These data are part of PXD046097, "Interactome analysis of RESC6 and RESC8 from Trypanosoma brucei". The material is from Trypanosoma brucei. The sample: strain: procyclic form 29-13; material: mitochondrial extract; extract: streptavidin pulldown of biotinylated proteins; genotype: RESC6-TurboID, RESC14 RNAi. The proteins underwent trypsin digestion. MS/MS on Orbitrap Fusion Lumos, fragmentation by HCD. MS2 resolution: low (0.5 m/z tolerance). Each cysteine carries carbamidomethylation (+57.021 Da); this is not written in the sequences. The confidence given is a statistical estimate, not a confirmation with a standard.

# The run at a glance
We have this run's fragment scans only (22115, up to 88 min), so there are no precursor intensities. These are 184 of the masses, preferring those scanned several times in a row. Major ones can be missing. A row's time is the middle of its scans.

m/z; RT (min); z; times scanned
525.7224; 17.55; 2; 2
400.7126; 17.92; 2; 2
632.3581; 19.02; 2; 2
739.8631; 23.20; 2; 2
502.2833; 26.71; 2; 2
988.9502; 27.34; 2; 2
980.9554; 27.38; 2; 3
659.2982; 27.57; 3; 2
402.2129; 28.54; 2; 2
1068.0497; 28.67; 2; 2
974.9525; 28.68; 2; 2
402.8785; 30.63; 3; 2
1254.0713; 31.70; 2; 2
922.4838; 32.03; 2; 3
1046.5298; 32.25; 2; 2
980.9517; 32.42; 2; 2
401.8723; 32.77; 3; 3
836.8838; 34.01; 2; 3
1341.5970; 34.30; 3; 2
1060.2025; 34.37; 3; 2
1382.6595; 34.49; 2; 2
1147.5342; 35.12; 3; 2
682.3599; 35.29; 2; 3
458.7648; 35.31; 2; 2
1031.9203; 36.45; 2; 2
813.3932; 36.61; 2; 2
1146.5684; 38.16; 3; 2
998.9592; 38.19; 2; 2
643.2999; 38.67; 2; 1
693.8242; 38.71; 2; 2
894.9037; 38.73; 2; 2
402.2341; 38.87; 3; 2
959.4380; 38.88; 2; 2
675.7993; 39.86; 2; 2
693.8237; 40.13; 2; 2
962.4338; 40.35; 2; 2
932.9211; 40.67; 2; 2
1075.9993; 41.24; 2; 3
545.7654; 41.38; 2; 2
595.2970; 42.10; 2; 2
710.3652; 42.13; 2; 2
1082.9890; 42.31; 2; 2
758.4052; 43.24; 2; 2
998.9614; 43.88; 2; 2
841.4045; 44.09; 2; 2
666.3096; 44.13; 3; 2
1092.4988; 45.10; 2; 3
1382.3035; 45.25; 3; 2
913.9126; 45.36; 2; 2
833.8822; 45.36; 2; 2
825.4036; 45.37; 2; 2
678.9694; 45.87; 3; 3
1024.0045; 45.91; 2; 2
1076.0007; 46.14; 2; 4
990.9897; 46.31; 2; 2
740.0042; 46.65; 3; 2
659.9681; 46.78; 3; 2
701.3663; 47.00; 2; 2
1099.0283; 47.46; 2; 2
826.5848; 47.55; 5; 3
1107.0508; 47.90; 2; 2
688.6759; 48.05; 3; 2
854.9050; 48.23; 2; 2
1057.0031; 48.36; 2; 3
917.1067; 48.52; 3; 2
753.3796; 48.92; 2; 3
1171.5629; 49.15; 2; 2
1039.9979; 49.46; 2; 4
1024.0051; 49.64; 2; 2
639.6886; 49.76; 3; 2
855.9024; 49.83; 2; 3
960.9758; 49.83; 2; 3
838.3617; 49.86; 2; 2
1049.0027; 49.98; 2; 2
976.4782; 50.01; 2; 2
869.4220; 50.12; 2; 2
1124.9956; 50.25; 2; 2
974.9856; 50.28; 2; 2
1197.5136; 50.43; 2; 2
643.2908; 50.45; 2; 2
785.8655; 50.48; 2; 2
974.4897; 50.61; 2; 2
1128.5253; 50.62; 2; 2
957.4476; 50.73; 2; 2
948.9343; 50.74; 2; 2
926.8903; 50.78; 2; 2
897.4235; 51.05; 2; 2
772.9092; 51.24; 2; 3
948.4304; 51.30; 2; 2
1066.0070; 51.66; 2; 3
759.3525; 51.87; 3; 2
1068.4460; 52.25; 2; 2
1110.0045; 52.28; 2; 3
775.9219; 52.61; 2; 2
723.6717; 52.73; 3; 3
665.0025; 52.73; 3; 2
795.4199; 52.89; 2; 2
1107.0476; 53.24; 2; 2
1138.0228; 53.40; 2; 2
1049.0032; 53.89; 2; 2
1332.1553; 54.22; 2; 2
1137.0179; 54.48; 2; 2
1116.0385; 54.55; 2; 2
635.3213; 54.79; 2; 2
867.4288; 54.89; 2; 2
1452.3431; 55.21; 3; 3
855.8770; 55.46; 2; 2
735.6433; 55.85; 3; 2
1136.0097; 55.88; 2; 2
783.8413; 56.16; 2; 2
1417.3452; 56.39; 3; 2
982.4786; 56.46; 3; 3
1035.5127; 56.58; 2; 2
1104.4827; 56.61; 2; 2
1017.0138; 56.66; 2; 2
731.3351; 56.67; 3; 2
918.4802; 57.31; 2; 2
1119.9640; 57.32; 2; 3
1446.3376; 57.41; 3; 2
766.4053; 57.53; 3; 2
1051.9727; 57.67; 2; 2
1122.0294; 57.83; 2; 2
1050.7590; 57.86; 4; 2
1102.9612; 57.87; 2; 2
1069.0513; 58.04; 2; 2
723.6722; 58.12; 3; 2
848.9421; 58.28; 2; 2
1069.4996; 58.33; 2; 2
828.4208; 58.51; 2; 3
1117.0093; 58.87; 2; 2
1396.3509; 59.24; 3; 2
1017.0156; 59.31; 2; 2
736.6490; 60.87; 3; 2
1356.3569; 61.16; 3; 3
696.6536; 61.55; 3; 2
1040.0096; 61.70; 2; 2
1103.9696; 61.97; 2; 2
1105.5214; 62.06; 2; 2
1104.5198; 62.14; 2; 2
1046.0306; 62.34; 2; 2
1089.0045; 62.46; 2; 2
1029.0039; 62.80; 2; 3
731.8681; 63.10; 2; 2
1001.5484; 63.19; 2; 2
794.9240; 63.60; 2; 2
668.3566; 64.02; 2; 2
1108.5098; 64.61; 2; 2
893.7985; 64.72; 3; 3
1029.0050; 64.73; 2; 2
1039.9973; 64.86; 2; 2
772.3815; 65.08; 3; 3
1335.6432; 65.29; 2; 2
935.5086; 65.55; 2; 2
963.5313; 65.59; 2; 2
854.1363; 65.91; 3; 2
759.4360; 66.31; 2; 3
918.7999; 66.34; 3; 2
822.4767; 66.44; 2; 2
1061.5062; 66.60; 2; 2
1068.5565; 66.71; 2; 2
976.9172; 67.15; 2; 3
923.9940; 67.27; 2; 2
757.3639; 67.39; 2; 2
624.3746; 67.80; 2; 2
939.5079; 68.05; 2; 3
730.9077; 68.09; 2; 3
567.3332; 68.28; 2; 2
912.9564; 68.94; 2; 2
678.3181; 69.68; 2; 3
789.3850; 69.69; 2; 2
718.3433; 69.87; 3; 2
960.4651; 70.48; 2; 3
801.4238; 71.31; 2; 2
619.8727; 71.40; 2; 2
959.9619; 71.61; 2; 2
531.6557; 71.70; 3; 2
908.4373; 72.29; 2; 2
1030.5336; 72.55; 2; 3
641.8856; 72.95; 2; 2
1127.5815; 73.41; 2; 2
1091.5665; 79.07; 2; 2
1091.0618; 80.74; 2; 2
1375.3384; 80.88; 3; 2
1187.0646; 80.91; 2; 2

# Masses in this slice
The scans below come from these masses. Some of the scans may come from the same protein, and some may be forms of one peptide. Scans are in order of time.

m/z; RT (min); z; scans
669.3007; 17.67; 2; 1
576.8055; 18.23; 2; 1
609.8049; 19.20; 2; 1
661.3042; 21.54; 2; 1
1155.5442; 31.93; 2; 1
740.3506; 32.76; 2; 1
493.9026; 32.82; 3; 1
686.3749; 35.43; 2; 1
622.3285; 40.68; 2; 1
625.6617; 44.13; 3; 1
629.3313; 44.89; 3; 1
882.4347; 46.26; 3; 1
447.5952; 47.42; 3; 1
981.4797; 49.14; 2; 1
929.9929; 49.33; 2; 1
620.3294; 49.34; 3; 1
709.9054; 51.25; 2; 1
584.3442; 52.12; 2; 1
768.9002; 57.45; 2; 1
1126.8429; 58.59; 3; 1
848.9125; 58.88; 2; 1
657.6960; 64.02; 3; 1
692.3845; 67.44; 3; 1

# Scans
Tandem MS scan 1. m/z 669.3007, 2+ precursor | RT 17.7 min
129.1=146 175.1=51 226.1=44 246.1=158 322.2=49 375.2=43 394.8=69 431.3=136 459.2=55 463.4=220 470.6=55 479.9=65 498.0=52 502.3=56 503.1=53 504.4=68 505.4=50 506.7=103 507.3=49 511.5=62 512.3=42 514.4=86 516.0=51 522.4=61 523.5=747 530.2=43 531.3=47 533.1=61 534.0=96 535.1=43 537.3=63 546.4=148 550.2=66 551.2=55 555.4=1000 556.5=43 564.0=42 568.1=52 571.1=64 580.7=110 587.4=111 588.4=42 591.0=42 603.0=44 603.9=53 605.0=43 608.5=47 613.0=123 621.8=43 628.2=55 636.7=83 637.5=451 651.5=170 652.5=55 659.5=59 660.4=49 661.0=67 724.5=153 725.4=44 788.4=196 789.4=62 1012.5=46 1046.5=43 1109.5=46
Ions assigned:
  175.1 y1
  246.1 y2
  375.2 y3
  394.8 y6²⁺
  463.4 y7²⁺
  504.4 y4
  506.7 y8²⁺
  546.4 y9-H2O²⁺
  550.2 b5
  555.4 y9²⁺
  613.0 y10²⁺
  651.5 y5
  652.5 y5 isotope
  788.4 y6
  789.4 y6 isotope
  1012.5 y8
  1109.5 y9
Peptide: LDPSHHM[Oxidation]EEAR
Chance of being right: 99%
Next best: nothing close
From: Uncharacterized protein (Tb07.27E10.570, Q57ZG1)

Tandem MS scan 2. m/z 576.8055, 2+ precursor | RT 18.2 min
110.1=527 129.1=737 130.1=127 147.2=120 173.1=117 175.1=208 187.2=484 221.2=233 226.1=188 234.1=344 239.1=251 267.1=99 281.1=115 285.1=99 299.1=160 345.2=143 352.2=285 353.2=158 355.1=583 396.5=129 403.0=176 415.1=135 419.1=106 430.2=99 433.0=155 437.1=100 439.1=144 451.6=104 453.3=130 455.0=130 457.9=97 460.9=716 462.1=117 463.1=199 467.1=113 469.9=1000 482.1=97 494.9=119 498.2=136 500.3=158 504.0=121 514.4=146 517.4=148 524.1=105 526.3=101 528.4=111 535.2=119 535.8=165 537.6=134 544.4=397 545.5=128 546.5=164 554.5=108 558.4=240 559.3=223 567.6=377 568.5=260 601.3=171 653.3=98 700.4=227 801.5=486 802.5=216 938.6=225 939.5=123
Ions assigned:
  110.1 Imm-H
  129.1 y1-H2O
  147.2 y1
  187.2 a2
  234.1 y2
  352.2 b3
  453.3 b4
  469.9 y8²⁺
  500.3 y4
  526.3 y9²⁺
  567.6 p-H2O²⁺
  601.3 y5
  653.3 b6
  700.4 y6
  801.5 y7
  802.5 y7 isotope
  938.6 y8
  939.5 y8 isotope
Peptide: TLHTVTHESK
Chance of being right: 99%
Next best: nothing close
From: ATPase, putative (Tb07.21H15.520, Q57XR3)

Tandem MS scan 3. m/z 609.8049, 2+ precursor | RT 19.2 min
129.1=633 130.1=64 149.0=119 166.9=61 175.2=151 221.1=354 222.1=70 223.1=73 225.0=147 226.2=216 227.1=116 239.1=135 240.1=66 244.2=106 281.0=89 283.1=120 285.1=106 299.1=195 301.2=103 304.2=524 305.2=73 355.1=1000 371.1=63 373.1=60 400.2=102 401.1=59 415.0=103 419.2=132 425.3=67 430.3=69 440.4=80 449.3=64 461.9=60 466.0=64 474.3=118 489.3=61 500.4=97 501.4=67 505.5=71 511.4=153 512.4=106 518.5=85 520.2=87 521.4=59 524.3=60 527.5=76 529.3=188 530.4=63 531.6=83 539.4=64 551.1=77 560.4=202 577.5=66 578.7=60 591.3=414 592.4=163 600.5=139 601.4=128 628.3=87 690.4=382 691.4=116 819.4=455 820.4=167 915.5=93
Ions assigned:
  129.1 a2
  175.2 y1
  244.2 a3
  304.2 y2
  400.2 b4
  419.2 y3
  474.3 y8²⁺
  511.4 b5-H2O
  520.2 y4
  529.3 b5
  530.4 b5 isotope
  560.4 y10²⁺
  591.3 y5
  592.4 y5 isotope
  628.3 b6
  690.4 y6
  691.4 y6 isotope
  819.4 y7
  820.4 y7 isotope
  915.5 b9
Peptide: VGDKEVATDER
Chance of being right: 99%
Next best: nothing close
From: RNA-editing complex protein nuclease, putative KREPB1 (KREPB1, Q4GZ50)

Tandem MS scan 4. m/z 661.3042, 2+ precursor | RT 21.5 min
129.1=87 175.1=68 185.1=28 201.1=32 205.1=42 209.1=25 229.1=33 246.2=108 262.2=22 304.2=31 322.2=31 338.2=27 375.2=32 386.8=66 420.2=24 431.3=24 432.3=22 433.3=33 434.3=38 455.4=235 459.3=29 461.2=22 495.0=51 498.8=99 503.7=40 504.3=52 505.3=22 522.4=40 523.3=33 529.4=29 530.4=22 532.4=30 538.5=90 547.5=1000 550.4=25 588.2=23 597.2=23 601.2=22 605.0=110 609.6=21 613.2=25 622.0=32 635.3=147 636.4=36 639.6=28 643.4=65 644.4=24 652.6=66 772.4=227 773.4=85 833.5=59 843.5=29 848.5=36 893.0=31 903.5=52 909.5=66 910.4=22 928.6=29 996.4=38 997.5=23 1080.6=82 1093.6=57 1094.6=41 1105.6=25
Relative to scan 1, the neutral mass is about 15.99 Da lighter. Shared peaks include that scan's b5, y1, y2, y3 and y4. Moved by the same mass, divided by the ion's charge: scan 1's y5 to 635.3, y6 to 772.4, y6²⁺ to 386.8, y7²⁺ to 455.4, y8 to 996.4.
Ions assigned:
  175.1 y1
  201.1 a2
  246.2 y2
  375.2 y3
  386.8 y6²⁺
  455.4 y7²⁺
  498.8 y8²⁺
  504.3 y4
  505.3 y4 isotope
  532.4 b5-H2O
  538.5 y9-H2O²⁺
  547.5 y9²⁺
  550.4 b5
  605.0 y10²⁺
  635.3 y5
  636.4 y5 isotope
  772.4 y6
  773.4 y6 isotope
  909.5 y7
  910.4 y7 isotope
  996.4 y8
  997.5 y8 isotope
  1093.6 y9
  1094.6 y9 isotope
Peptide: LDPSHHMEEAR
Chance of being right: 99%
Next best: nothing close
From: Uncharacterized protein (Tb07.27E10.570, Q57ZG1)

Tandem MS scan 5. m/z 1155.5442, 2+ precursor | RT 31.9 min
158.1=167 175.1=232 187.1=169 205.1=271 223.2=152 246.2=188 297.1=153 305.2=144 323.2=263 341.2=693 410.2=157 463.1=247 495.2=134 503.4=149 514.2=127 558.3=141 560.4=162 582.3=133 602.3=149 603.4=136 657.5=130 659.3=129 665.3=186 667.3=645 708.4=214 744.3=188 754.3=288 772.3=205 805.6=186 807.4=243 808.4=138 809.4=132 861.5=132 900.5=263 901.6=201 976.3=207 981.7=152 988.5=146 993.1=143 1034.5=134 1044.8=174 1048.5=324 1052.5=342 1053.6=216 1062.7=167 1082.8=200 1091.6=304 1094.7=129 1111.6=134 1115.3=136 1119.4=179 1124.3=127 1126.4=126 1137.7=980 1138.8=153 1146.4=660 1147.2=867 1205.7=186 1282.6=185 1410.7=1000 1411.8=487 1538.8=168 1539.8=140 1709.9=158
Ions assigned:
  187.1 y2-NH3
  323.2 y3-H2O
  341.2 y3
  495.2 y5-H2O
  602.3 b6
  657.5 y14²⁺
  659.3 b7
  667.3 y7
  744.3 a8
  754.3 y8 or b8-H2O
  772.3 b8
  900.5 b9
  1052.5 y11
  1053.6 y11 isotope
  1062.7 y23²⁺
  1146.4 p-H2O²⁺
  1410.7 y15
  1411.8 y15 isotope
  1538.8 y16
  1539.8 y16 isotope
Peptide: WGVGSDGLKPSSSPSNSPGGDHGK
Chance of being right: 99%
Next best: nothing close
From: Uncharacterized protein (Tb07.27E10.570, Q57ZG1)

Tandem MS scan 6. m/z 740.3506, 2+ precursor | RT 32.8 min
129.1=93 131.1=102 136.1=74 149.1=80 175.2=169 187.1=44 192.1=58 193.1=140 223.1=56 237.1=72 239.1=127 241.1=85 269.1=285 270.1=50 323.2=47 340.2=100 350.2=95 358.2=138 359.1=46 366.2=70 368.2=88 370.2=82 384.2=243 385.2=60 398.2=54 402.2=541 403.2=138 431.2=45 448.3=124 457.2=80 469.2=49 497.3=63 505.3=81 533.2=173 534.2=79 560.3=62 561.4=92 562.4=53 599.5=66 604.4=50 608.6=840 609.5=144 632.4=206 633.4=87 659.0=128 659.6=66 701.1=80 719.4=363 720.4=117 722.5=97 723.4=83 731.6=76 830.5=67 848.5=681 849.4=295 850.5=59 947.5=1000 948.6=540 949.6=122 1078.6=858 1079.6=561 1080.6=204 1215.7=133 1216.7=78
Ions assigned:
  175.2 y1
  237.1 a2
  384.2 b3-H2O
  402.2 b3
  403.2 b3 isotope
  431.2 y4-NH3
  448.3 y4
  505.3 a4
  533.2 b4
  534.2 b4 isotope
  561.4 y5
  599.5 y11-H2O²⁺
  604.4 a5
  608.6 y11²⁺
  632.4 y6 or b5
  659.0 y12²⁺
  719.4 y7
  720.4 y7 isotope
  731.6 p-H2O²⁺
  848.5 y8
  849.4 y8 isotope
  947.5 y9
  948.6 y9 isotope
  1078.6 y10
  1079.6 y10 isotope
  1215.7 y11
  1216.7 y11 isotope
Peptide: YTHMVESALGSER
Chance of being right: 99%
Next best: nothing close
From: GTP binding protein, putative (28H13.470, Q586V0)

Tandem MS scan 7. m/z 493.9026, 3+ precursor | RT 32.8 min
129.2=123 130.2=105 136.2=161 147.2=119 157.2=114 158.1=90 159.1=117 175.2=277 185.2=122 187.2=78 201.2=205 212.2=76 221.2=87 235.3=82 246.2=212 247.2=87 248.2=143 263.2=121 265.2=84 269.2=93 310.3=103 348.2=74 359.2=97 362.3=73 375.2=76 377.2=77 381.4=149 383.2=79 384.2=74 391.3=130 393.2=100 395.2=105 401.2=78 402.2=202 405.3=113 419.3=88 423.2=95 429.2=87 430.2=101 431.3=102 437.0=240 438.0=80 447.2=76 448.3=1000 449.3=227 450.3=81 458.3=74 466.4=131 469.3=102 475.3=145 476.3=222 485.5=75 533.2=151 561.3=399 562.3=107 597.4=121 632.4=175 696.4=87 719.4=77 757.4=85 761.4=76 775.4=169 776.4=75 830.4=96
The same neutral mass as scan 6, in a different charge state and at about the same time. Recurring here: that scan's b3, b4, y1, y4, y5 and y7.
Ions assigned:
  175.2 y1
  265.2 b2
  381.4 b6²⁺
  391.3 y3
  402.2 b3
  430.2 y4-H2O
  431.3 y4-NH3
  448.3 y4
  449.3 y4 isotope
  533.2 b4
  561.3 y5
  562.3 y5 isotope
  632.4 b5 or y6
  719.4 y7
  761.4 b6
  830.4 b7-H2O or y8-H2O
Peptide: YTHMVESALGSER
Chance of being right: 99%
Next best: nothing close
From: GTP binding protein, putative (28H13.470, Q586V0)

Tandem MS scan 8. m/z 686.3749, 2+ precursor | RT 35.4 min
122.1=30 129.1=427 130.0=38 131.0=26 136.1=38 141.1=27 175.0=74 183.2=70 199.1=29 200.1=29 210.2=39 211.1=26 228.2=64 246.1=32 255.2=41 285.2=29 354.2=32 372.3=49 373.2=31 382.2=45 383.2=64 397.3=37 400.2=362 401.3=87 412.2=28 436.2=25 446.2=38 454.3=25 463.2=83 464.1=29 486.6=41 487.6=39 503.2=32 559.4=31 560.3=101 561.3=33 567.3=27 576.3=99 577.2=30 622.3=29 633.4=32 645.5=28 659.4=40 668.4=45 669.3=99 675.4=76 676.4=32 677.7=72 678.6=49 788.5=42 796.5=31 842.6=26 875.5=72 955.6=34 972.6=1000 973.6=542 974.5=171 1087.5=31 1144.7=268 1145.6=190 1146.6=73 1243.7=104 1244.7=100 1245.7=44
Ions assigned:
  175.0 y1
  200.1 a2
  210.2 b2-H2O
  228.2 b2
  372.3 a4
  382.2 b4-H2O
  383.2 b4-NH3
  400.2 b4
  401.3 b4 isotope
  446.2 y3-NH3
  463.2 y3
  464.1 y3 isotope
  559.4 y4-NH3
  567.3 b6-NH3
  576.3 y4
  577.2 y4 isotope
  675.4 y5
  676.4 y5 isotope
  788.5 y6
  796.5 b8
  875.5 y7
  955.6 y8-NH3
  972.6 y8
  973.6 y8 isotope
  1087.5 y9
  1144.7 y10
  1145.6 y10 isotope
  1243.7 y11
  1244.7 y11 isotope
Peptide: KVGDPSLVICQR
Chance of being right: 99%
Next best: nothing close
From: GTP binding protein, putative (28H13.470, Q586V0)

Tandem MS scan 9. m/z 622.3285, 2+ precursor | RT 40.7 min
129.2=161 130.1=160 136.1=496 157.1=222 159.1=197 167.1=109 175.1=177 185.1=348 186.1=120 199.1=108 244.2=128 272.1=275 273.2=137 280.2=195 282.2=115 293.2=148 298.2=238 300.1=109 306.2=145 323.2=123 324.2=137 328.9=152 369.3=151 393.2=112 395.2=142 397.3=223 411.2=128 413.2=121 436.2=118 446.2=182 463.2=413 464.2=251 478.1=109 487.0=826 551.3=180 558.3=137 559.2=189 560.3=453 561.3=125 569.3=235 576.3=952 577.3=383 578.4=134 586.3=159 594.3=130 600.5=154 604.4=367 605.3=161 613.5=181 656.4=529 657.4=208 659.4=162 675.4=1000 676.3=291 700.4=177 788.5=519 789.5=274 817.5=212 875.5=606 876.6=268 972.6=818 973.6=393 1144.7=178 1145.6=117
Compared with scan 8, the neutral mass is about 128.09 Da lighter. Recurring here: that scan's y1, y3, y4, y5, y6, y7, y8 and y10. Moved by the same mass: that scan's b4 to 272.1 (b3 here).
Ions assigned:
  129.2 a2
  157.1 b2
  175.1 y1
  244.2 a3
  272.1 b3
  369.3 b4
  446.2 y3-NH3
  463.2 y3
  487.0 y8²⁺
  551.3 b6-H2O
  558.3 y4-H2O
  569.3 b6
  576.3 y4
  577.3 y4 isotope
  613.5 p-H2O²⁺
  675.4 y5
  676.3 y5 isotope
  788.5 y6
  789.5 y6 isotope
  875.5 y7
  876.6 y7 isotope
  972.6 y8
  973.6 y8 isotope
  1144.7 y10
  1145.6 y10 isotope
Peptide: VGDPSLVICQR
Chance of being right: 99%
Next best: nothing close
From: GTP binding protein, putative (28H13.470, Q586V0)

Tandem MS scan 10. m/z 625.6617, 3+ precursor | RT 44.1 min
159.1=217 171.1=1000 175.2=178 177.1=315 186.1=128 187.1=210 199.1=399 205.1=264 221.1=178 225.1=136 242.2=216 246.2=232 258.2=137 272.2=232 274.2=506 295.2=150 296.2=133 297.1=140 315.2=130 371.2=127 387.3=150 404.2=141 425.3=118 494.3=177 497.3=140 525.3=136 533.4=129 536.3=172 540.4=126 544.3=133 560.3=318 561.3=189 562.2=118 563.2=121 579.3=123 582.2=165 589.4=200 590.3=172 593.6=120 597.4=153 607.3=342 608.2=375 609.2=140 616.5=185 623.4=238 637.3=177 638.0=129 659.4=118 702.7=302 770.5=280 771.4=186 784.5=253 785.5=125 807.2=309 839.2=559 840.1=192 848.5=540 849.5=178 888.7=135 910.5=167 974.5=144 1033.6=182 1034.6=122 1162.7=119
Ions assigned:
  159.1 Imm-W
  171.1 a2
  199.1 b2
  242.2 y2-H2O
  258.2 a3
  494.3 y4
  563.2 b10²⁺
  582.2 y11²⁺
  589.4 b11-H2O²⁺
  702.7 y13²⁺
  839.2 y15²⁺
  848.5 y8
  849.5 y8 isotope
  888.7 y16²⁺
  1033.6 y10
  1034.6 y10 isotope
  1162.7 y11
Peptide: VVSWLQEGKPAADM[Oxidation]SLK
Chance of being right: 99%
Next best: nothing close
From: GTP binding protein, putative (28H13.470, Q586V0)

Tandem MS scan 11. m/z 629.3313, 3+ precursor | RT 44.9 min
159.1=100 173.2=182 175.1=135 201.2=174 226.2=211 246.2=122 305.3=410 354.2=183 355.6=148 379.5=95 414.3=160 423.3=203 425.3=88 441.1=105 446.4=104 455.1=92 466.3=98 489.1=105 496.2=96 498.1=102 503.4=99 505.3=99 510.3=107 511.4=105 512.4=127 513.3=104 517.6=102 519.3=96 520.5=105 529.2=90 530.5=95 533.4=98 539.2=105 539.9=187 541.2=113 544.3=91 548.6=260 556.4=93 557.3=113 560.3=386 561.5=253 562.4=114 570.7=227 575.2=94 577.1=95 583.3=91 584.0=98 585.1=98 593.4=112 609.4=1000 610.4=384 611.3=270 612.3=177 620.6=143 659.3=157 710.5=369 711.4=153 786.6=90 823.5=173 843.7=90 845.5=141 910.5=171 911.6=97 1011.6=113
Ions assigned:
  173.2 a2
  175.1 y1
  201.2 b2
  305.3 y5²⁺
  425.3 y3
  512.4 y4
  609.4 y5
  610.4 y5 isotope
  710.5 y6
  711.4 y6 isotope
  823.5 y7
  843.7 y15²⁺
  910.5 y8
  911.6 y8 isotope
  1011.6 y9
Peptide: LSPQQSSFTSLTPSHLR
Chance of being right: 99%
Next best: nothing close
From: Uncharacterized protein (Tb07.27E10.570, Q57ZG1)

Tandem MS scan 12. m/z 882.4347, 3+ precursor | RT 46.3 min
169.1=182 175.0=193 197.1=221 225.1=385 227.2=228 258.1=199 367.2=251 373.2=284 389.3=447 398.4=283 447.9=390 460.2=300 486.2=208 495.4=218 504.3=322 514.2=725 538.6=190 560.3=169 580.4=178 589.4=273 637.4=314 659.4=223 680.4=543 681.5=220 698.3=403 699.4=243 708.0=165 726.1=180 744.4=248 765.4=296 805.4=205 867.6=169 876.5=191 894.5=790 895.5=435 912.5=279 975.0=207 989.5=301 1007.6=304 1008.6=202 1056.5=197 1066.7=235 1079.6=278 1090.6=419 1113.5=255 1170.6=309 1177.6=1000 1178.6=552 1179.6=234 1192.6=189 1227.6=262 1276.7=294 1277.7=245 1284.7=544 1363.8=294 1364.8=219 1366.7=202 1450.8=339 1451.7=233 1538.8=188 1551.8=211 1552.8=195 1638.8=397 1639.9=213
Ions assigned:
  197.1 a2
  225.1 b2
  367.2 b4
  373.2 y3
  398.4 b8²⁺
  447.9 b9²⁺
  460.2 y4
  486.2 a5
  495.4 y9²⁺ or b10-H2O²⁺
  504.3 b10²⁺
  514.2 b5
  680.4 b7-H2O or b21³⁺
  698.3 b7
  726.1 y14²⁺ or b15-H2O²⁺
  744.4 y6
  867.6 y17-H2O²⁺
  894.5 b9
  895.5 b9 isotope
  989.5 y9
  1007.6 b10
  1008.6 b10 isotope
  1066.7 y21²⁺
  1090.6 y10
  1177.6 y11
  1178.6 y11 isotope
  1276.7 y12
  1277.7 y12 isotope
  1363.8 y13
  1364.8 y13 isotope
  1450.8 y14
  1451.7 y14 isotope
  1551.8 y15
  1552.8 y15 isotope
  1638.8 y16
  1639.9 y16 isotope
Peptide: HSAAFPSPVLSTSSVSTSSAHFSPEK
Chance of being right: 99%
Next best: nothing close
From: Uncharacterized protein (Tb07.27E10.570, Q57ZG1)

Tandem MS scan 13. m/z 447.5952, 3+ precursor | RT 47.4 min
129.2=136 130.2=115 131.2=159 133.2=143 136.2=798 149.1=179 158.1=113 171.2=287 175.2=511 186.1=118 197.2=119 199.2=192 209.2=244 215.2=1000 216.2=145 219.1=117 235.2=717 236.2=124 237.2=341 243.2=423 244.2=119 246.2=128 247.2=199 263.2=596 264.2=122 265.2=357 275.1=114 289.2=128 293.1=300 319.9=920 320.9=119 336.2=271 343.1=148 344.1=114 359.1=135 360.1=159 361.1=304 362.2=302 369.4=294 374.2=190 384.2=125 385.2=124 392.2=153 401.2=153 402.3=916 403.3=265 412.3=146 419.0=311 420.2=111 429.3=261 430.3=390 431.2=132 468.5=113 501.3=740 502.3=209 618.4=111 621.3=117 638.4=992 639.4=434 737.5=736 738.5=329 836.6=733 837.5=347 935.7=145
Ions assigned:
  136.2 Imm-Y
  158.1 y1-NH3
  175.2 y1
  215.2 a2
  243.2 b2
  319.9 y6²⁺
  369.4 y7²⁺
  402.3 y4
  403.3 y4 isotope
  419.0 y8²⁺
  468.5 y9²⁺
  501.3 y5
  502.3 y5 isotope
  621.3 y6-NH3
  638.4 y6
  639.4 y6 isotope
  737.5 y7
  738.5 y7 isotope
  836.6 y8
  837.5 y8 isotope
  935.7 y9
Peptide: LEYVVVHVGGIR
Chance of being right: 99%
Next best: nothing close
From: Uncharacterized protein (Tb07.27E10.570, Q57ZG1)

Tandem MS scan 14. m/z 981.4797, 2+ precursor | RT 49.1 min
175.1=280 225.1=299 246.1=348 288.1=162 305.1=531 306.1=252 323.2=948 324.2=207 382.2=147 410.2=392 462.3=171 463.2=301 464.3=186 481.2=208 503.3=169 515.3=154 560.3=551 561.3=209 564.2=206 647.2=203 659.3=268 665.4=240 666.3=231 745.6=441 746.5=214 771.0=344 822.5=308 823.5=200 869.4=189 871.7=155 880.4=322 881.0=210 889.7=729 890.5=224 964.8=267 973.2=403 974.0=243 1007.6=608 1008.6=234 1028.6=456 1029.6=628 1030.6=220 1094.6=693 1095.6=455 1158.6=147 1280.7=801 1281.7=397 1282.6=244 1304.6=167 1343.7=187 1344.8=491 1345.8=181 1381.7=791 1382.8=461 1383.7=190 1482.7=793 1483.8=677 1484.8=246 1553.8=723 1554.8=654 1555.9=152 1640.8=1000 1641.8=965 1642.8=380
Ions assigned:
  175.1 y1 or a2
  462.3 y4
  515.3 y10²⁺
  745.6 y7
  746.5 y7 isotope
  871.7 y17-H2O²⁺
  880.4 y17²⁺
  1028.6 y10
  1343.7 y13
  1482.7 b15-H2O
  1483.8 b15-H2O isotope
Peptide: MAESSLGEEPSVPSVSLSR
Chance of being right: 90%
Next best: nothing close
From: Uncharacterized protein (Tb07.27E10.570, Q57ZG1)

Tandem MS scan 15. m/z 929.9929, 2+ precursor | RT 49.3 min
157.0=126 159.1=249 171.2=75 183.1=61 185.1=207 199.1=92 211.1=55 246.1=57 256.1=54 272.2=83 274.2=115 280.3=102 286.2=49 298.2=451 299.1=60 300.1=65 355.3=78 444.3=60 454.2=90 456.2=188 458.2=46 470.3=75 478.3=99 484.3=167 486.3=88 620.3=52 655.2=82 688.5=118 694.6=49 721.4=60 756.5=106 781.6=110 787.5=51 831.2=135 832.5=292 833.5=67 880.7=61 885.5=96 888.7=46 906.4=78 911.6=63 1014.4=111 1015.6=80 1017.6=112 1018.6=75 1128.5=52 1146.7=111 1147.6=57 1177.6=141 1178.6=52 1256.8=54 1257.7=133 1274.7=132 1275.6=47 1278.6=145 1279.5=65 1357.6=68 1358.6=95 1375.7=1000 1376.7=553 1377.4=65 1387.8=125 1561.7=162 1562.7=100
Against scan 10, the neutral mass is about 15.99 Da lighter. Recurring here: that scan's b2. Shifted by that mass, divided by the ion's charge: scan 10's y4 to 478.3, y8 to 832.5, y10 to 1017.6, y11 to 1146.7, y13²⁺ to 694.6.
Ions assigned:
  159.1 Imm-W
  171.2 a2
  199.1 b2
  286.2 b3
  444.3 a4
  454.2 b4-H2O
  478.3 y4
  694.6 y13²⁺
  787.5 y14²⁺
  831.2 y15²⁺
  832.5 y8
  833.5 y8 isotope
  880.7 y16²⁺
  1017.6 y10
  1018.6 y10 isotope
  1128.5 y11-H2O
  1146.7 y11
  1147.6 y11 isotope
  1177.6 b11-H2O
  1256.8 y12-H2O
  1257.7 y12-NH3
  1274.7 y12
  1275.6 y12 isotope
  1387.8 y13
Peptide: VVSWLQEGKPAADMSLK
Chance of being right: 99%
Next best: nothing close
From: GTP binding protein, putative (28H13.470, Q586V0)

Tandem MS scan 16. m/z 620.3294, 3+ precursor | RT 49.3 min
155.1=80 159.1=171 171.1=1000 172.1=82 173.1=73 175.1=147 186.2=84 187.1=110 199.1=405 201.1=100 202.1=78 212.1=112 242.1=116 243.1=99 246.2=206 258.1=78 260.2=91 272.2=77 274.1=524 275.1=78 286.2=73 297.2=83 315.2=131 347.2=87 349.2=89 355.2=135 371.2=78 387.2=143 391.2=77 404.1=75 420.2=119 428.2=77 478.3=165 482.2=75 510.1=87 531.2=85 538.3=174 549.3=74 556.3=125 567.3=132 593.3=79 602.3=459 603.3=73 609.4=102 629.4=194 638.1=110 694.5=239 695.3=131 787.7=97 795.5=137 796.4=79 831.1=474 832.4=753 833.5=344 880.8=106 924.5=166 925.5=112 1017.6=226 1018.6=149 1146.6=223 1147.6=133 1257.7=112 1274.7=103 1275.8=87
Same neutral mass as scan 15, in a different charge state and at about the same time. Shared peaks include that scan's y8, y10, y11, y12, y13²⁺, y14²⁺, y15²⁺ and y16²⁺.
Ions assigned:
  159.1 Imm-W
  171.1 a2
  199.1 b2
  242.1 y2-H2O
  258.1 a3
  260.2 y2
  286.2 b3
  297.2 y5²⁺
  347.2 y3
  478.3 y4
  567.3 b5-H2O
  593.3 y5
  638.1 y12²⁺
  694.5 y13²⁺
  787.7 y14²⁺
  831.1 y15²⁺
  832.4 y8
  833.5 y8 isotope
  880.8 y16²⁺
  1017.6 y10
  1018.6 y10 isotope
  1146.6 y11
  1147.6 y11 isotope
  1257.7 y12-NH3
  1274.7 y12
  1275.8 y12 isotope
Peptide: VVSWLQEGKPAADMSLK
Chance of being right: 99%
Next best: nothing close
From: GTP binding protein, putative (28H13.470, Q586V0)

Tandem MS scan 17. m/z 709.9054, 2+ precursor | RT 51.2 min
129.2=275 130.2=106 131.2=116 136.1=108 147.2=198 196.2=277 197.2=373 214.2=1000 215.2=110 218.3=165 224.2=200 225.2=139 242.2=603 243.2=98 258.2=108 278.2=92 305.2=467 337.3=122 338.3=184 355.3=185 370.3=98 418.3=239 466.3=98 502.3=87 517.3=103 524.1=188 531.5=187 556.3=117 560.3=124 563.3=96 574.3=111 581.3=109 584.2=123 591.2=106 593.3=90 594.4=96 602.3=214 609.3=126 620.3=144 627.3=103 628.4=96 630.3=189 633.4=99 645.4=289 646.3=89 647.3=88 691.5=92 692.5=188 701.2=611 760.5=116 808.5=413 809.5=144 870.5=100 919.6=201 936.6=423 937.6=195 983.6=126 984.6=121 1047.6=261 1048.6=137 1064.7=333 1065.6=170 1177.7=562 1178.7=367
Ions assigned:
  129.2 y1-H2O
  136.1 Imm-Y
  147.2 y1
  214.2 a2
  218.3 y2
  224.2 b2-H2O
  242.2 b2
  305.2 y3
  337.3 b3-H2O
  338.3 b3-NH3
  355.3 b3
  418.3 y4
  466.3 b4-NH3
  531.5 y5
  593.3 b5-H2O
  594.4 b5-NH3
  645.4 y6
  646.3 y6 isotope
  701.2 p-H2O²⁺
  808.5 y7
  809.5 y7 isotope
  870.5 b7-H2O
  919.6 y8-NH3
  936.6 y8
  937.6 y8 isotope
  983.6 b8-H2O
  1047.6 y9-NH3
  1048.6 y9-NH3 isotope
  1064.7 y9
  1065.6 y9 isotope
  1177.7 y10
  1178.7 y10 isotope
Peptide: QILQQYNLLSAK
Chance of being right: 99%
Next best: nothing close
From: GTP binding protein, putative (28H13.470, Q586V0)

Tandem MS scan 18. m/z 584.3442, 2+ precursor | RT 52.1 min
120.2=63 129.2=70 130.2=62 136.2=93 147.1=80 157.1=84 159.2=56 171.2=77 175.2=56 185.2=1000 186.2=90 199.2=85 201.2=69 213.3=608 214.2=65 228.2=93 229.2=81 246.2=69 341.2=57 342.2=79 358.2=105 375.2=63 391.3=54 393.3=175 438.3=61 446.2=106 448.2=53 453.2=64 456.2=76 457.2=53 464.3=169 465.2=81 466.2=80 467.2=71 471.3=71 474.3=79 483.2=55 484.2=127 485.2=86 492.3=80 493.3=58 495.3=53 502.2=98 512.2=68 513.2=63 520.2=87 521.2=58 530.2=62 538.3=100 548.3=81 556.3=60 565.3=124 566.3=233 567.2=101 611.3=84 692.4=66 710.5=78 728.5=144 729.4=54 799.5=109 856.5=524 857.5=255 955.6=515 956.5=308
Ions assigned:
  120.2 Imm-F
  129.2 y1-H2O
  136.2 Imm-Y
  147.1 y1
  185.2 a2
  213.3 b2
  228.2 y2-H2O
  246.2 y2
  341.2 a4
  375.2 y3-H2O
  393.3 y3
  446.2 y4-H2O
  464.3 y4
  548.3 y5-NH3
  565.3 y5
  710.5 y6-H2O
  728.5 y6
  729.4 y6 isotope
  799.5 y7
  856.5 y8
  857.5 y8 isotope
  955.6 y9
  956.5 y9 isotope
Peptide: LVVGAYTAFVK
Chance of being right: 99%
Next best: nothing close
From: Uncharacterized protein (Tb07.27E10.570, Q57ZG1)

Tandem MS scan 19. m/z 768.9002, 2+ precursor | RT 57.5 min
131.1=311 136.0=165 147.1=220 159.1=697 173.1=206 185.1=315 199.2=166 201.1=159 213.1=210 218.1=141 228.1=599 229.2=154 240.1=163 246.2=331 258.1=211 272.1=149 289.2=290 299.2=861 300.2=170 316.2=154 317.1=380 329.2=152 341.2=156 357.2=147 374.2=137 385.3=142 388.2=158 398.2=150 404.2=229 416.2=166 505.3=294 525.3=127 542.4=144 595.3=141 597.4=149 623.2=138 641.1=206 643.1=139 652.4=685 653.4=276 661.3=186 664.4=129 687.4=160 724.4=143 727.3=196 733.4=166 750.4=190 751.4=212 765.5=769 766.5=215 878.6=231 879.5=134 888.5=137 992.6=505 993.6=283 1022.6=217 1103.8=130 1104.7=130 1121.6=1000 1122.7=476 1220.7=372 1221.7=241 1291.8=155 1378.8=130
Ions assigned:
  131.1 a2
  147.1 y1
  159.1 b2
  201.1 y2-NH3
  218.1 y2 or a3
  228.1 b3-H2O
  246.2 b3
  289.2 y3
  299.2 b4-H2O
  317.1 b4
  388.2 a5
  398.2 b5-H2O
  404.2 y4
  416.2 b5
  505.3 y5
  652.4 y6
  653.4 y6 isotope
  765.5 y7
  766.5 y7 isotope
  878.6 y8
  879.5 y8 isotope
  992.6 y9
  993.6 y9 isotope
  1121.6 y10
  1122.7 y10 isotope
  1220.7 y11
  1221.7 y11 isotope
  1291.8 y12
  1378.8 y13
Peptide: SASAVENLLFTDAAK
Chance of being right: 99%
Next best: nothing close
From: RNA-editing complex protein nuclease, putative KREPB1 (KREPB1, Q4GZ50)

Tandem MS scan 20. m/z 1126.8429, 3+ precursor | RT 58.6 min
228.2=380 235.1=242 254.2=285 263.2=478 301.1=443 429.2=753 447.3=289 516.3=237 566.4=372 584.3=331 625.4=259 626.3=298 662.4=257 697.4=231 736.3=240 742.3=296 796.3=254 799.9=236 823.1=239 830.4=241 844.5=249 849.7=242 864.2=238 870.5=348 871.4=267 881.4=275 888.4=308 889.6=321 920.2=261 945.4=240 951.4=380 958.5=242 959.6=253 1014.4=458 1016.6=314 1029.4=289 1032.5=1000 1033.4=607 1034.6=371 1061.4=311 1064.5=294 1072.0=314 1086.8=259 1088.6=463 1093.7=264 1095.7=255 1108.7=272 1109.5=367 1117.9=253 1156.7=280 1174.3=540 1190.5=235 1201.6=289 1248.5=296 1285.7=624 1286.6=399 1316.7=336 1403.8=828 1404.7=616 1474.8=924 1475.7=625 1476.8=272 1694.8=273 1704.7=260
Ions assigned:
  263.2 y2
  301.1 b2
  429.2 b3
  447.3 y4
  566.4 y5-H2O
  584.3 y5
  697.4 y6
  844.5 y7
  888.4 b8
  945.4 b9
  959.6 y8
  1032.5 b10
  1033.4 b10 isotope
  1072.0 b31³⁺
  1088.6 y9
  1174.3 y22²⁺
  1201.6 y10
  1285.7 b13
  1286.6 b13 isotope
  1316.7 y11
  1403.8 y12
  1404.7 y12 isotope
  1474.8 y13
Peptide: YHQPSSTSGSPGVSTSDTQASDIEDFIHPSPF
Chance of being right: 99%
Next best: nothing close
From: Uncharacterized protein (Tb07.27E10.570, Q57ZG1)

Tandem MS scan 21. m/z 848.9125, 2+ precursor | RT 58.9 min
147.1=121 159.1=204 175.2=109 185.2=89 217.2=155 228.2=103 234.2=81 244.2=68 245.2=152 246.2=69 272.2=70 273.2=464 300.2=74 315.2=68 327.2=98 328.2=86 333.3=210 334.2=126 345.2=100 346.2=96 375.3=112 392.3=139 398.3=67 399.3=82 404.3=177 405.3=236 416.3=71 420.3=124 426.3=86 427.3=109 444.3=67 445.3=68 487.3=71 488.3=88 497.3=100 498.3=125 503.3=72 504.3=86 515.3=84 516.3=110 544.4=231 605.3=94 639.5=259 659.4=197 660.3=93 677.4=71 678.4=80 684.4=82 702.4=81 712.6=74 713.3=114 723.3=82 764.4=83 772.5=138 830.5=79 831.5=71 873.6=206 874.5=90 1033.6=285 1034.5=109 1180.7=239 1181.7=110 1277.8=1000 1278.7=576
Ions assigned:
  159.1 b2
  175.2 y1
  228.2 y2-H2O
  245.2 a3
  246.2 y2
  273.2 b3
  392.3 a4
  420.3 b4
  544.4 y5
  639.5 y11²⁺
  659.4 y6
  660.3 y6 isotope
  772.5 y7
  873.6 y8
  874.5 y8 isotope
  1033.6 y9
  1034.5 y9 isotope
  1180.7 y10
  1181.7 y10 isotope
  1277.8 y11
  1278.7 y11 isotope
Peptide: TGNFPFCTIDANLAR
Chance of being right: 99%
Next best: nothing close
From: GTP binding protein, putative (28H13.470, Q586V0)

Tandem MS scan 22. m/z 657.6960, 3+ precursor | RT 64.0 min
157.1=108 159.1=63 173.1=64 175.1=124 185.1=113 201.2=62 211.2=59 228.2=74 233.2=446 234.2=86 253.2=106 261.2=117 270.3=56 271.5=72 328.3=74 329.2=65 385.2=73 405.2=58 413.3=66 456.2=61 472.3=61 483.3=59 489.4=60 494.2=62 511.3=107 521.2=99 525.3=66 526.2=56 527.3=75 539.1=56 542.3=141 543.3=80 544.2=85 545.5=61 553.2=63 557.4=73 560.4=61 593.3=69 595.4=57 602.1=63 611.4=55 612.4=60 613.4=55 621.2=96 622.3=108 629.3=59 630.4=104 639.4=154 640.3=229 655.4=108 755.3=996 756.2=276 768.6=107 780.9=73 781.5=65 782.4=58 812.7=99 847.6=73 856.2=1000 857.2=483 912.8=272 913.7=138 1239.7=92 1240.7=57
Ions assigned:
  157.1 y1-H2O
  175.1 y1
  233.2 a2
  261.2 b2
  405.2 y3
  525.3 y4-NH3
  542.3 y4
  611.4 y10-H2O²⁺
  655.4 y5
  755.3 y12²⁺
  768.6 y6
  812.7 y13²⁺
  856.2 y14²⁺
  912.8 y15²⁺
  1239.7 y10
  1240.7 y10 isotope
Peptide: FLSDIRPCTILLHMVR
Chance of being right: 99%
Next best: nothing close
From: GTP binding protein, putative (28H13.470, Q586V0)

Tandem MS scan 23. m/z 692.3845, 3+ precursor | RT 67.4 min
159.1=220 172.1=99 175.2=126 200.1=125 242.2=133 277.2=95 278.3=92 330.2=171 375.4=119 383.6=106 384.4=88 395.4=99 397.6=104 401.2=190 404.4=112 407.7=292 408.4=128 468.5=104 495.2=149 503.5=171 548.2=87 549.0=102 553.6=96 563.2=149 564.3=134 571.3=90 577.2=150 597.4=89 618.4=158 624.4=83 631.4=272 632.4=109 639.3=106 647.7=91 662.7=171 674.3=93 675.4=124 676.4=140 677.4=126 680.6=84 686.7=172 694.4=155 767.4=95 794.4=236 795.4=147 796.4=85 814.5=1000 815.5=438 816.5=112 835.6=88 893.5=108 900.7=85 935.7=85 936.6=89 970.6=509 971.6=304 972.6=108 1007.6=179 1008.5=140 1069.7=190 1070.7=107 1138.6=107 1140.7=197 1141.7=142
Ions assigned:
  172.1 a2
  175.2 y1
  200.1 b2
  503.5 y4
  553.6 b10²⁺ or y15³⁺
  618.4 y5
  631.4 b12²⁺
  676.4 b6-H2O
  686.7 p-H2O³⁺
  694.4 b6
  814.5 y7
  815.5 y7 isotope
  935.7 b8
  970.6 y9
  971.6 y9 isotope
  1069.7 y10
  1070.7 y10 isotope
  1140.7 y11
  1141.7 y11 isotope
Peptide: QAFAYILQAVGVPVDEAKR
Chance of being right: 99%
Next best: nothing close
From: Uncharacterized protein (Tb07.27E10.570, Q57ZG1)

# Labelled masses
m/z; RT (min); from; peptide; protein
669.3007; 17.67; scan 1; LDPSHHM[Oxidation]EEAR; Tb07.27E10.570
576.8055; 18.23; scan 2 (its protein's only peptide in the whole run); TLHTVTHESK; Tb07.21H15.520 (rests on one peptide)
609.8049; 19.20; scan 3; VGDKEVATDER; KREPB1
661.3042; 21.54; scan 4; LDPSHHMEEAR; Tb07.27E10.570
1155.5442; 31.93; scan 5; WGVGSDGLKPSSSPSNSPGGDHGK; Tb07.27E10.570
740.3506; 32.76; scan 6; YTHMVESALGSER; 28H13.470
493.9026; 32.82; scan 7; YTHMVESALGSER; 28H13.470
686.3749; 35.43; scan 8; KVGDPSLVICQR; 28H13.470
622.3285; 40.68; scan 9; VGDPSLVICQR; 28H13.470
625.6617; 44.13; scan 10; VVSWLQEGKPAADM[Oxidation]SLK; 28H13.470
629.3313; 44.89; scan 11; LSPQQSSFTSLTPSHLR; Tb07.27E10.570
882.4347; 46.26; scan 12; HSAAFPSPVLSTSSVSTSSAHFSPEK; Tb07.27E10.570
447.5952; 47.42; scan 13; LEYVVVHVGGIR; Tb07.27E10.570
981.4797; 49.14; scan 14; MAESSLGEEPSVPSVSLSR; Tb07.27E10.570
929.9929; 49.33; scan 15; VVSWLQEGKPAADMSLK; 28H13.470
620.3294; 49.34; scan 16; VVSWLQEGKPAADMSLK; 28H13.470
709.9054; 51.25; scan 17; QILQQYNLLSAK; 28H13.470
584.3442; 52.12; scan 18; LVVGAYTAFVK; Tb07.27E10.570
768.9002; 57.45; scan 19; SASAVENLLFTDAAK; KREPB1
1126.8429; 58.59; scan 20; YHQPSSTSGSPGVSTSDTQASDIEDFIHPSPF; Tb07.27E10.570
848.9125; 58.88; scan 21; TGNFPFCTIDANLAR; 28H13.470
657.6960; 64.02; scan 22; FLSDIRPCTILLHMVR; 28H13.470
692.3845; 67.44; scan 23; QAFAYILQAVGVPVDEAKR; Tb07.27E10.570

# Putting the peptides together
- Scans 1, 4, 5, 11, 12, 13, 14, 18, 20 and 23: 9 peptides of Uncharacterized protein (Tb07.27E10.570, Q57ZG1). These scans cover residues 33-49, 445-476, 590-600, 859-884, 1120-1130, 1470-1481, 1716-1734, 1850-1868 and 2003-2026 of its 2068 residues.
- Scans 3 and 19: 2 peptides of RNA-editing complex protein nuclease, putative KREPB1 (KREPB1, Q4GZ50). These scans cover residues 130-144 and 572-582 of its 817 residues.
- Scans 6, 7, 8, 9, 10, 15, 16, 17, 21 and 22: 7 peptides of GTP binding protein, putative (28H13.470, Q586V0). These scans cover residues 38-52, 99-114, 159-187, 193-204 and 223-235 of its 367 residues.